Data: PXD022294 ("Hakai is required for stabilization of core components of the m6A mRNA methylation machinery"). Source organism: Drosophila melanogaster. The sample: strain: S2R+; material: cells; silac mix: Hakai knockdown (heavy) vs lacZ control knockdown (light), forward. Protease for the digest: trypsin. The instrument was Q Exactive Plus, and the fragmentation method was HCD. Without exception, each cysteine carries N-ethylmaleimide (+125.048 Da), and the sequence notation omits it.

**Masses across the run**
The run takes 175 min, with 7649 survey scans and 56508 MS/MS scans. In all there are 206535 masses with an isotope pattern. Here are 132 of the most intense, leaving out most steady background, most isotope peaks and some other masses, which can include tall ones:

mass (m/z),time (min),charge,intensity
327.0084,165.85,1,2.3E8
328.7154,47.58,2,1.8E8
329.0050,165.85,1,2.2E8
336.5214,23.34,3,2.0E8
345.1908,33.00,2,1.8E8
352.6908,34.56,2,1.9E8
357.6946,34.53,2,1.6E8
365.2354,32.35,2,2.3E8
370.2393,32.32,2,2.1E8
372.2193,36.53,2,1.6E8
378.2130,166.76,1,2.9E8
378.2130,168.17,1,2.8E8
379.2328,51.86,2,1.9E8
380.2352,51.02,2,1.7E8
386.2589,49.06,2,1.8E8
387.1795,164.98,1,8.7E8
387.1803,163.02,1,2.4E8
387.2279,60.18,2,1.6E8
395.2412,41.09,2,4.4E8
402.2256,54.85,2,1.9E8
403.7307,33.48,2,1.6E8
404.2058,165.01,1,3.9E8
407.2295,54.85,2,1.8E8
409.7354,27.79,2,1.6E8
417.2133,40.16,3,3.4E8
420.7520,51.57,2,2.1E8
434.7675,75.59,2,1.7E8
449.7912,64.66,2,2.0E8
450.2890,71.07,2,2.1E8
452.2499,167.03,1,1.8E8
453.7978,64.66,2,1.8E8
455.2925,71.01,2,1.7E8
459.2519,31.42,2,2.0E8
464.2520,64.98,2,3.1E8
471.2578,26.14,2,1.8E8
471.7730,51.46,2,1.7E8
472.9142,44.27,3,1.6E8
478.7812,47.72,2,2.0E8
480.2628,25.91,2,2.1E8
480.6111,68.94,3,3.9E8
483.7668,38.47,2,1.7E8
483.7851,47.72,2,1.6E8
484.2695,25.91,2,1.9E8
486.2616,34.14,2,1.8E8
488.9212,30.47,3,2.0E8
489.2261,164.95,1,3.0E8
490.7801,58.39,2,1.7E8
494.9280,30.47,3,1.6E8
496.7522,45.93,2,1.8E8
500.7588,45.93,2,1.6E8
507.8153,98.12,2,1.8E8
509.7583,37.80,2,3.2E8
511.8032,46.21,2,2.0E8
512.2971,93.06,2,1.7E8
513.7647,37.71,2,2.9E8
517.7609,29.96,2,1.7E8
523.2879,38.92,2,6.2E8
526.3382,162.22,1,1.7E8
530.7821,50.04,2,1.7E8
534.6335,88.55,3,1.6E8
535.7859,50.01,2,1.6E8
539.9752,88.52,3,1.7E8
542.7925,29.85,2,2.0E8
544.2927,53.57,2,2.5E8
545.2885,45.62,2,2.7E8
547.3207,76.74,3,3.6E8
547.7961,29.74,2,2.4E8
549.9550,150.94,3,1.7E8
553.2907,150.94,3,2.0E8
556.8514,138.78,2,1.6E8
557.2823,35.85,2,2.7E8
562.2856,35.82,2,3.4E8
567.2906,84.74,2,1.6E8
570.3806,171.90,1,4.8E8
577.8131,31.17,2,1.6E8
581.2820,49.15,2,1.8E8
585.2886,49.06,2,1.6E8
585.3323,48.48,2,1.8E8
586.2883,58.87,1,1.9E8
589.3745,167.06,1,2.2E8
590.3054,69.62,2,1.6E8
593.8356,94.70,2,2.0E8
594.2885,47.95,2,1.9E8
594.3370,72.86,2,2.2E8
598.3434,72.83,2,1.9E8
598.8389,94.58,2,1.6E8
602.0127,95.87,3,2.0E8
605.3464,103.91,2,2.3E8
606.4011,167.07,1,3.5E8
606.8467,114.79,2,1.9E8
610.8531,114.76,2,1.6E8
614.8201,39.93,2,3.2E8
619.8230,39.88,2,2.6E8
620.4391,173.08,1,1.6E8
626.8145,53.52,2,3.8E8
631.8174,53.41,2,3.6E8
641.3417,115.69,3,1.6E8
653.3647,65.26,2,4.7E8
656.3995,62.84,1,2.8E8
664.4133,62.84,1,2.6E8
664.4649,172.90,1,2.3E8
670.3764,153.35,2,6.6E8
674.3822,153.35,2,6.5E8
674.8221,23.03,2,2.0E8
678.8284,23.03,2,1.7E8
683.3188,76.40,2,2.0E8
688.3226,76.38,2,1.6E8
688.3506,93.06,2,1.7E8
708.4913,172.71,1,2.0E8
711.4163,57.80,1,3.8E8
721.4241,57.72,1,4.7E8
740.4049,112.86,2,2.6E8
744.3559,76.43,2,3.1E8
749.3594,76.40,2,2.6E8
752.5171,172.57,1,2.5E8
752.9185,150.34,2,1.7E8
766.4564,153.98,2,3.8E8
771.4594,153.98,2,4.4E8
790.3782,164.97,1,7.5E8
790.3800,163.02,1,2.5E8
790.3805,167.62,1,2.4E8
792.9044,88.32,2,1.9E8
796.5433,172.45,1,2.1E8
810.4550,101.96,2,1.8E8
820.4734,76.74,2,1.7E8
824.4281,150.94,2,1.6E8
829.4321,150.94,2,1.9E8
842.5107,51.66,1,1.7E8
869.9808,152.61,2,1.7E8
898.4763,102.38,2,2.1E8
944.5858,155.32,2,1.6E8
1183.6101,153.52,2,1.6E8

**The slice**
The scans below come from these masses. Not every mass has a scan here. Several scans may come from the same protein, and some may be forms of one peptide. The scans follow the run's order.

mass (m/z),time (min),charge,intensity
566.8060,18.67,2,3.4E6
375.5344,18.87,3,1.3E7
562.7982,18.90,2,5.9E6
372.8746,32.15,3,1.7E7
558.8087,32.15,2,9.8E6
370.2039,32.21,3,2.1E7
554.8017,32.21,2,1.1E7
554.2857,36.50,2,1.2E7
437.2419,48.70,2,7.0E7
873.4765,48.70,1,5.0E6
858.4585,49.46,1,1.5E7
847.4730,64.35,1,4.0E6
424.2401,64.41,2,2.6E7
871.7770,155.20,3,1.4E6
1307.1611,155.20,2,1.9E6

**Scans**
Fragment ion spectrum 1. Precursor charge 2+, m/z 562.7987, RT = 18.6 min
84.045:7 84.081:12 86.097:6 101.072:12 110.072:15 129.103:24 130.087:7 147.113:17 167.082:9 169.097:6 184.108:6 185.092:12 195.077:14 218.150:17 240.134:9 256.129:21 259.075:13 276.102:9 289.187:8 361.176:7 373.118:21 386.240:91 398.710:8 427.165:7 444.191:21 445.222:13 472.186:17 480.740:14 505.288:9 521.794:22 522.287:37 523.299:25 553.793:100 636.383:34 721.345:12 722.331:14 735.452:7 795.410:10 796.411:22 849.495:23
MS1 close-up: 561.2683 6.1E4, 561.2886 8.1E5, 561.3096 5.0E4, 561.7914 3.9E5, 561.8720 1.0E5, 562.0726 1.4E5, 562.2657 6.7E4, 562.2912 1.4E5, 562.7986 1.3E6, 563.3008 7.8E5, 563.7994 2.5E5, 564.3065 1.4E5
Top candidate: QM(+15.99)NVLHPAAK (confidence 99%)
Protein: T-complex protein 1 subunit delta (CCT4, Q9VK69)
What each peak is: 553.793 prec-H2O 2+ | 386.240 y(4) | 636.383 y(6) | 523.299 y(5) | 129.103 y(1)-H2O | 849.495 y(8) | 373.118 b(3)-NH3 | 218.150 y(2) | 472.186 b(4)-NH3 | 147.113 y(1) | 110.072 Imm-H | 480.740 b(9)-H2O 2+ | 722.331 b(6)-NH3 | 259.075 b(2)-NH3 | 445.222 b(8)-H2O 2+ | 84.081 Imm-K-NH3 | 101.072 a(1) | 721.345 b(6)-H2O | 276.102 b(2) | 240.134 internal PAA | 289.187 y(3) | 130.087 y(1)-NH3 | 735.452 y(7) | 361.176 b(6)-H2O 2+ | 84.045 Imm-Q-NH3 | 86.097 Imm-L/I | 169.097 internal PA

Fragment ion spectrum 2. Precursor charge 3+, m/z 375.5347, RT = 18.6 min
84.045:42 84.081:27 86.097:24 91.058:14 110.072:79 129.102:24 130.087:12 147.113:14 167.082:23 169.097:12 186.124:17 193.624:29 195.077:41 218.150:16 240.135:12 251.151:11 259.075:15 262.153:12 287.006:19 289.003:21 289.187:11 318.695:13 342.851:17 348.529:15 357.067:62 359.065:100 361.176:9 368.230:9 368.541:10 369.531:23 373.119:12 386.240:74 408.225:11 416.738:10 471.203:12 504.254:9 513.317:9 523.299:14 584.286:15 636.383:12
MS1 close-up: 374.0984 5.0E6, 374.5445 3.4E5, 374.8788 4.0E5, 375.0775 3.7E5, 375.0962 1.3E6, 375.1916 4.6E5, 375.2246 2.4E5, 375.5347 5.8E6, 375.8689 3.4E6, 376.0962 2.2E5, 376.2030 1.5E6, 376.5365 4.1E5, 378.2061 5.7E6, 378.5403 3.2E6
The same neutral mass as scan 1, at another charge and at about the same time. Shared peaks include that scan's y(1), y(2), y(3), y(4), y(5) and y(6).
Top candidate: QM(+15.99)NVLHPAAK (confidence 99%)
Protein: T-complex protein 1 subunit delta (CCT4, Q9VK69)
What each peak is: 110.072 Imm-H | 386.240 y(4) | 84.045 Imm-Q-NH3 | 193.624 y(4) 2+ | 84.081 Imm-K-NH3 | 129.102 y(1)-H2O | 86.097 Imm-L/I | 369.531 prec-H2O 3+ | 218.150 y(2) | 259.075 b(2)-NH3 | 584.286 b(5)-H2O | 147.113 y(1) | 523.299 y(5) | 318.695 y(6) 2+ | 636.383 y(6) | 240.135 internal PAA | 262.153 y(5) 2+ | 373.119 b(3)-NH3 | 169.097 internal PA | 130.087 y(1)-NH3 | 471.203 b(4)-H2O | 251.151 internal LH | 289.187 y(3) | 416.738 y(8)-NH3 2+ | 361.176 b(6)-H2O 2+ | 368.230 y(7) 2+

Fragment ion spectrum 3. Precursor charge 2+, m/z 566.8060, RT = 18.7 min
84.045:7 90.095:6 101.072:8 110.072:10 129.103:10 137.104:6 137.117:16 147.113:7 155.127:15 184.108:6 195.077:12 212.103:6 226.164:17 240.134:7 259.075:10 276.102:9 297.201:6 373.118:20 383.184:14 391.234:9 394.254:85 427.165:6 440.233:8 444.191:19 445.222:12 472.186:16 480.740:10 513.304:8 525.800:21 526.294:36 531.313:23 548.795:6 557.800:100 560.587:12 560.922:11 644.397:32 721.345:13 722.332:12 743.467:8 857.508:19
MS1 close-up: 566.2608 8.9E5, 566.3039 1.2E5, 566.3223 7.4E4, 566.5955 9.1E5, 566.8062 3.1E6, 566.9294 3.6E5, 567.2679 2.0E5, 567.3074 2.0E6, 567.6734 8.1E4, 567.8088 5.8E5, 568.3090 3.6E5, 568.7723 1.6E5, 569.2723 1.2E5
Compared with scan 1, this peptide measures about 8.01 Da heavier. The peaks in common include scan 1's b(2). Moved by the same mass: that scan's y(1) to 155.127, y(2) to 226.164, y(3) to 297.201, y(4) to 394.254, y(5) to 531.313.
Top candidate: QM(+15.99)NVLHPAAK(+8.01) (confidence 99%)
Protein: T-complex protein 1 subunit delta (CCT4, Q9VK69)
What each peak is: 557.800 prec-H2O 2+ | 394.254 y(4) | 644.397 y(6) | 531.313 y(5) | 373.118 b(3)-NH3 | 857.508 y(8) | 226.164 y(2) | 472.186 b(4)-NH3 | 137.117 y(1)-H2O | 155.127 y(1) | 721.345 b(6)-H2O | 722.332 b(6)-NH3 | 445.222 b(8)-H2O 2+ | 110.072 Imm-H | 480.740 b(9)-H2O 2+ | 259.075 b(2)-NH3 | 276.102 b(2) | 743.467 y(7) | 101.072 a(1) | 84.045 Imm-Q-NH3 | 240.134 internal PAA | 212.103 b(2)-CH4SO | 297.201 y(3)

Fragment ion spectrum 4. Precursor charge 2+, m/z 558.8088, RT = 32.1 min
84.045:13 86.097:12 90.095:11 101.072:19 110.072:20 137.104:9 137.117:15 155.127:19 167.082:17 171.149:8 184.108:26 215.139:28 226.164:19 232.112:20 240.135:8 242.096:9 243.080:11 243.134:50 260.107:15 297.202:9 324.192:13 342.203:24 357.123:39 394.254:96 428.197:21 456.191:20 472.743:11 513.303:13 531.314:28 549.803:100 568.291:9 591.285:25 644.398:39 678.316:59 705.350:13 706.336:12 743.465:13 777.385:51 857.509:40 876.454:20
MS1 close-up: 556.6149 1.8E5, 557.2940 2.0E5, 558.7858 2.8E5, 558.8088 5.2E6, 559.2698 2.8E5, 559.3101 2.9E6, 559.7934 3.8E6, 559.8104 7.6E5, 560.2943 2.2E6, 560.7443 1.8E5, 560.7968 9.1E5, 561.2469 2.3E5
Relative to scan 3, this peptide measures about 15.99 Da lighter. Shared peaks include scan 3's y(1), y(2), y(3), y(4), y(5), y(6), y(7) and y(8). Shifted by that mass: that scan's b(2) to 260.107.
Top candidate: QMNVLHPAAK(+8.01) (confidence 99%)
Protein: T-complex protein 1 subunit delta (CCT4, Q9VK69)
What each peak is: 549.803 prec-H2O 2+ | 394.254 y(4) | 857.509 y(8) | 644.398 y(6) | 357.123 b(3)-NH3 | 531.314 y(5) | 110.072 Imm-H | 232.112 a(2) | 456.191 b(4)-NH3 | 155.127 y(1) | 101.072 a(1) | 226.164 y(2) | 137.117 y(1)-H2O | 260.107 b(2) | 705.350 b(6)-H2O | 84.045 Imm-Q-NH3 | 743.465 y(7) | 706.336 b(6)-NH3 | 86.097 Imm-L/I | 243.080 b(2)-NH3 | 472.743 b(9)-H2O 2+ | 568.291 b(5)-H2O | 297.202 y(3) | 242.096 b(2)-H2O | 240.135 internal PAA

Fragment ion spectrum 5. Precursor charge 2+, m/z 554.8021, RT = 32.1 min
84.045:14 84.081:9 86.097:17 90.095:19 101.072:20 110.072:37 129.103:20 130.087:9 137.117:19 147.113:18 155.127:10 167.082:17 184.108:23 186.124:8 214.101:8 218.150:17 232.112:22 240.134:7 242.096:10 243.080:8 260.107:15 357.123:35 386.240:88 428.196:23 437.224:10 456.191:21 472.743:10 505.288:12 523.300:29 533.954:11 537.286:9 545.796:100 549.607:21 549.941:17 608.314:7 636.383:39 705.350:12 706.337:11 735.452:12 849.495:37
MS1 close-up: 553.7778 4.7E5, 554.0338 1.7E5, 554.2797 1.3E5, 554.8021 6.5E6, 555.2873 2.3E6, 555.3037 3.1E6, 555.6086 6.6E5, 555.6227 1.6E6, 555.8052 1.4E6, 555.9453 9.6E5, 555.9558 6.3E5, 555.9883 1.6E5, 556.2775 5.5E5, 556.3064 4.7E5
Against scan 4, the neutral mass is about 8.01 Da lighter. Shared peaks include that scan's b(2). Shifted by that mass: that scan's y(1) to 147.113, y(2) to 218.150, y(4) to 386.240, y(5) to 523.300, y(6) to 636.383.
Top candidate: QMNVLHPAAK (confidence 99%)
Protein: T-complex protein 1 subunit delta (CCT4, Q9VK69)
What each peak is: 545.796 prec-H2O 2+ | 386.240 y(4) | 636.383 y(6) | 110.072 Imm-H | 849.495 y(8) | 357.123 b(3)-NH3 | 523.300 y(5) | 232.112 a(2) | 456.191 b(4)-NH3 | 129.103 y(1)-H2O | 101.072 a(1) | 147.113 y(1) | 86.097 Imm-L/I | 218.150 y(2) | 260.107 b(2) | 84.045 Imm-Q-NH3 | 735.452 y(7) | 705.350 b(6)-H2O | 706.337 b(6)-NH3 | 242.096 b(2)-H2O | 437.224 b(8)-H2O 2+ | 472.743 b(9)-H2O 2+ | 84.081 Imm-K-NH3 | 130.087 y(1)-NH3 | 243.080 b(2)-NH3 | 240.134 internal PAA

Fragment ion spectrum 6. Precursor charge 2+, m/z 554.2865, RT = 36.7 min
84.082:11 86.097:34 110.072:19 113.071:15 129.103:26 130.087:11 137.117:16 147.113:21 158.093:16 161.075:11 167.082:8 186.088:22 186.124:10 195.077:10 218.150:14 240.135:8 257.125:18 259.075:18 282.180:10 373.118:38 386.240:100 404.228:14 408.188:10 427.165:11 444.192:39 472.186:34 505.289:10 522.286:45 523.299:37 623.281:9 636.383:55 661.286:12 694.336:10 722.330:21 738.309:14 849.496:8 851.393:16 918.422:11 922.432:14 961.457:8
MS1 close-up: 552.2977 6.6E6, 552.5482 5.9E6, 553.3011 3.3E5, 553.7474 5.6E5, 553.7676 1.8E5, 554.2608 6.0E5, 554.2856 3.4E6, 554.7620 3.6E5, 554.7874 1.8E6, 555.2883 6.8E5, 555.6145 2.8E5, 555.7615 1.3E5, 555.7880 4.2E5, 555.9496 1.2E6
Compared with scan 2, the neutral mass is about 17.02 Da lighter. Recurring here: scan 2's y(1), y(2), y(4), y(5) and y(6).
Top candidate: (-17.03)-QM(+15.99)NVLHPAAK (confidence 99%)
Protein: T-complex protein 1 subunit delta (CCT4, Q9VK69)
What each peak is: 386.240 y(4) | 636.383 y(6) | 522.286 prec-CH4SO 2+ | 444.192 a(4) | 373.118 b(3) | 523.299 y(5) | 472.186 b(4) | 86.097 Imm-L/I | 129.103 y(1)-H2O | 147.113 y(1) | 722.330 b(6) | 110.072 Imm-H | 259.075 b(2) | 218.150 y(2) | 130.087 y(1)-NH3 | 84.082 Imm-K-NH3 | 694.336 a(6) | 195.077 b(2)-CH4SO | 408.188 b(4)-CH4SO | 961.457 b(9) | 240.135 internal PAA | 849.496 y(8)

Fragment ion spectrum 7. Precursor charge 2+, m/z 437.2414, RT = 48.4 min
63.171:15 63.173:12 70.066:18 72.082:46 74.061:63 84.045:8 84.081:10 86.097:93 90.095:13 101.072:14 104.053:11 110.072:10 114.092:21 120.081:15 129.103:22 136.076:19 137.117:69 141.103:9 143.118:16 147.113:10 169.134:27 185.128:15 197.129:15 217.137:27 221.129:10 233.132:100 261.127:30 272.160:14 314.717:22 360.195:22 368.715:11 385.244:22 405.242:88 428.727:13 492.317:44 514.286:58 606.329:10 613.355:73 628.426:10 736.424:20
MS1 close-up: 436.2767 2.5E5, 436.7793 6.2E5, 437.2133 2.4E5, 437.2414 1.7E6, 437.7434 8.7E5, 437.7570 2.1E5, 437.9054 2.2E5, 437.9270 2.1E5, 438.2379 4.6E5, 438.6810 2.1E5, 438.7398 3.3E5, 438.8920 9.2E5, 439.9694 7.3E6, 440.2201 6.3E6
Top candidate: M(+15.99)LVELSR(+10.01) (confidence 99%)
Protein: T-complex protein 1 subunit delta (CCT4, Q9VK69)
What each peak is: 233.132 a(2) | 86.097 Imm-L/I | 405.242 prec-CH4SO 2+ | 613.355 y(5) | 514.286 y(4) | 72.082 Imm-V | 261.127 b(2) | 385.244 y(3) | 360.195 b(3) | 185.128 y(1) | 197.129 b(2)-CH4SO | 272.160 y(2) | 428.727 prec-NH3 2+ | 104.053 Imm-M | 84.045 Imm-E-H2O

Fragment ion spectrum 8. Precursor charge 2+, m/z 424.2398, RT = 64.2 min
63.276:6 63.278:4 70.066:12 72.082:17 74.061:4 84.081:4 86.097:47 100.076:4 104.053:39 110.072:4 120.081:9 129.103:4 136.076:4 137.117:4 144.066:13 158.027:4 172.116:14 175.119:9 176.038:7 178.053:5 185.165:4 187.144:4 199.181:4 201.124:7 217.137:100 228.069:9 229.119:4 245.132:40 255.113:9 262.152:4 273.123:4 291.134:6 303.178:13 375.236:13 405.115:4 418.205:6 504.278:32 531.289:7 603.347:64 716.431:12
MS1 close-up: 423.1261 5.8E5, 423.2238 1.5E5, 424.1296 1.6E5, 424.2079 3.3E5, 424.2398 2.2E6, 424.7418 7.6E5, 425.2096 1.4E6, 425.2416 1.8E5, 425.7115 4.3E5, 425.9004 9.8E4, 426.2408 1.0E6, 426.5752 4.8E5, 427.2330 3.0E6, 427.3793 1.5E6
Top candidate: MLVELSR (confidence 99%)
Protein: T-complex protein 1 subunit delta (CCT4, Q9VK69)
What each peak is: 217.137 a(2) | 603.347 y(5) | 86.097 Imm-L/I | 245.132 b(2) | 104.053 Imm-M | 504.278 y(4) | 72.082 Imm-V | 375.236 y(3) | 716.431 y(6) | 175.119 y(1) | 201.124 internal LS | 262.152 y(2) | 229.119 internal VE

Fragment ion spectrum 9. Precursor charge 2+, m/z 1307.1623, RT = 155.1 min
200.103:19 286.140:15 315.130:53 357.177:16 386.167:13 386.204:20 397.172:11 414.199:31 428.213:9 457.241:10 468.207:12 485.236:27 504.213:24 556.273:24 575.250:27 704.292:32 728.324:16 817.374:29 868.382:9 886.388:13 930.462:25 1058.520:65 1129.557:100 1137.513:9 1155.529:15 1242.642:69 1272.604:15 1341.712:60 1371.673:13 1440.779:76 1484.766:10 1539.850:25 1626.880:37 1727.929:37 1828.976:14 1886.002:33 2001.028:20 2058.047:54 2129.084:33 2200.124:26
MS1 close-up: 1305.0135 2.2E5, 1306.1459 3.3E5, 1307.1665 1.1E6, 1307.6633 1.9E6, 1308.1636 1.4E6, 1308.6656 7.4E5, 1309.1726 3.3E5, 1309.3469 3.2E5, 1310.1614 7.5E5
Top candidate: AQDVAAGDGTTSVVVIAGALLEACEK (confidence 99%)
Protein: T-complex protein 1 subunit delta (CCT4, Q9VK69)
What each peak is: 1129.557 y(10) | 1440.779 y(13) | 1242.642 y(11) | 1058.520 y(9) | 1341.712 y(12) | 2058.047 y(20) | 315.130 b(3) | 1727.929 y(16) | 1626.880 y(15) | 2129.084 y(21) | 1886.002 y(18) | 704.292 y(5) | 414.199 b(4) | 817.374 y(6) | 575.250 y(4) | 485.236 b(5) | 2200.124 y(22) | 1539.850 y(14) | 930.462 y(7) | 504.213 y(3) | 556.273 b(6) | 2001.028 y(19) | 386.204 a(4) | 200.103 b(2) | 357.177 internal DVAA | 728.324 b(8) | 1272.604 b(14) | 286.140 internal DVA | 1155.529 b(13)-H2O | 1828.976 y(17) | 886.388 b(10) | 1371.673 b(15) | 468.207 b(5)-NH3 | 397.172 b(4)-NH3 | 1484.766 b(16) | 457.241 a(5) | 868.382 b(10)-H2O

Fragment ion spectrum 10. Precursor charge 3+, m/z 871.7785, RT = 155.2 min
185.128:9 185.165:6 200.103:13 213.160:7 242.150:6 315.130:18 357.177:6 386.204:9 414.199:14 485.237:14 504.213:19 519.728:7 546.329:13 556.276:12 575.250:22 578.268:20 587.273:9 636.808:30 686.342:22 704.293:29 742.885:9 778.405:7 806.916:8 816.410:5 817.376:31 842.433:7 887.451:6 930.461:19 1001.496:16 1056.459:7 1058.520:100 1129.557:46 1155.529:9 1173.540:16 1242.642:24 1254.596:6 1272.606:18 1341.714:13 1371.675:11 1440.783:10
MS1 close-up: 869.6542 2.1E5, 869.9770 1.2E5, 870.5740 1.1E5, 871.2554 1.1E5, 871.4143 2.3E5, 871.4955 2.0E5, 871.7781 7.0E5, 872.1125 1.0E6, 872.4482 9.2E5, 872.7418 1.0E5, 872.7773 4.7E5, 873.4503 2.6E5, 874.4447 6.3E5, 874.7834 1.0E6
The same neutral mass as scan 9, at another charge and at about the same time. Recurring here: that scan's y(5), y(6), y(7), y(9), y(10), y(11), y(12) and y(13).
Top candidate: AQDVAAGDGTTSVVVIAGALLEACEK (confidence 99%)
Protein: T-complex protein 1 subunit delta (CCT4, Q9VK69)
What each peak is: 1058.520 y(9) | 1129.557 y(10) | 817.376 y(6) | 704.293 y(5) | 1242.642 y(11) | 575.250 y(4) | 930.461 y(7) | 504.213 y(3) | 315.130 b(3) | 1272.606 b(14) | 1001.496 y(8) | 1173.540 b(13) | 414.199 b(4) | 485.237 b(5) | 1341.714 y(12) | 200.103 b(2) | 556.276 b(6) | 1371.675 b(15) | 1440.783 y(13) | 1155.529 b(13)-H2O | 386.204 a(4) | 185.128 internal IA | 213.160 internal VI | 1056.459 b(12)-H2O | 242.150 internal VAA | 185.165 internal VI-CO | 1254.596 b(14)-H2O | 357.177 internal DVAA

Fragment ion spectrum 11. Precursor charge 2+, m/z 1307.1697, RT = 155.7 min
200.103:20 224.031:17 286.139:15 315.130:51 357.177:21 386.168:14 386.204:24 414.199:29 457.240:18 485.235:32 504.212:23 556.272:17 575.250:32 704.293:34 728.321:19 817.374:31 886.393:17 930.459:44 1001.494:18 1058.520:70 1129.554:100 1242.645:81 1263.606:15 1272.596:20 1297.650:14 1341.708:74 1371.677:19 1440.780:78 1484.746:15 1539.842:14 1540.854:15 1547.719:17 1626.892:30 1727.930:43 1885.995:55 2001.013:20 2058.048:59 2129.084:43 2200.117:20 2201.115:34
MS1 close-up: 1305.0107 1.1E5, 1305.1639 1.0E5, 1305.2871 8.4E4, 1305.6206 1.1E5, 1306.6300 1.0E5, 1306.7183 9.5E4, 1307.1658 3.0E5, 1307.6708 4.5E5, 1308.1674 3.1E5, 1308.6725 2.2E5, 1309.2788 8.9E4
Same neutral mass as scan 10, in a different charge state. Shared peaks include that scan's y(6), y(7), y(8), y(9), y(10), y(11), y(12) and y(13).
Top candidate: AQDVAAGDGTTSVVVIAGALLEACEK (confidence 90%)
Protein: T-complex protein 1 subunit delta (CCT4, Q9VK69)
What each peak is: 1129.554 y(10) | 1242.645 y(11) | 1440.780 y(13) | 1341.708 y(12) | 1058.520 y(9) | 2058.048 y(20) | 1885.995 y(18) | 315.130 b(3) | 930.459 y(7) | 1727.930 y(16) | 2129.084 y(21) | 704.293 y(5) | 2201.115 y(22) 13C | 575.250 y(4) | 485.235 b(5) | 817.374 y(6) | 1626.892 y(15) | 414.199 b(4) | 386.204 a(4) | 504.212 y(3) | 357.177 internal DVAA | 2200.117 y(22) | 200.103 b(2) | 1272.596 b(14) | 2001.013 y(19) | 1371.677 b(15) | 728.321 b(8) | 1001.494 y(8) | 457.240 a(5) | 886.393 b(10) | 556.272 b(6) | 1540.854 y(14) 13C | 1484.746 b(16) | 286.139 internal DVA | 1539.842 y(14)

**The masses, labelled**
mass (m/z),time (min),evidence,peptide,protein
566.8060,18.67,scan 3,QM(+15.99)NVLHPAAK(+8.01),CCT4
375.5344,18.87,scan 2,QM(+15.99)NVLHPAAK,CCT4
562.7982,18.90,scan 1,QM(+15.99)NVLHPAAK,CCT4
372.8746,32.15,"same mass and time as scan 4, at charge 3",QMNVLHPAAK(+8.01),CCT4
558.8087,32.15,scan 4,QMNVLHPAAK(+8.01),CCT4
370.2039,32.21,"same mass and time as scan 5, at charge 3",QMNVLHPAAK,CCT4
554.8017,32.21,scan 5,QMNVLHPAAK,CCT4
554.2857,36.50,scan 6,(-17.03)-QM(+15.99)NVLHPAAK,CCT4
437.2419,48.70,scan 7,M(+15.99)LVELSR(+10.01),CCT4
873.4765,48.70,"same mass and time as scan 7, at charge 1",M(+15.99)LVELSR(+10.01),CCT4
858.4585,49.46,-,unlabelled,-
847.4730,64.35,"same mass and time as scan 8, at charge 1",MLVELSR,CCT4
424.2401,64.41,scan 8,MLVELSR,CCT4
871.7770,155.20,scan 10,AQDVAAGDGTTSVVVIAGALLEACEK,CCT4
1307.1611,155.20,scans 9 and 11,AQDVAAGDGTTSVVVIAGALLEACEK,CCT4

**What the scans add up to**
- Scans 1, 2, 3, 4, 5, 6, 7, 8, 9, 10 and 11: 3 peptides of T-complex protein 1 subunit delta (CCT4, Q9VK69). These scans cover residues 73-115 of its 533 residues.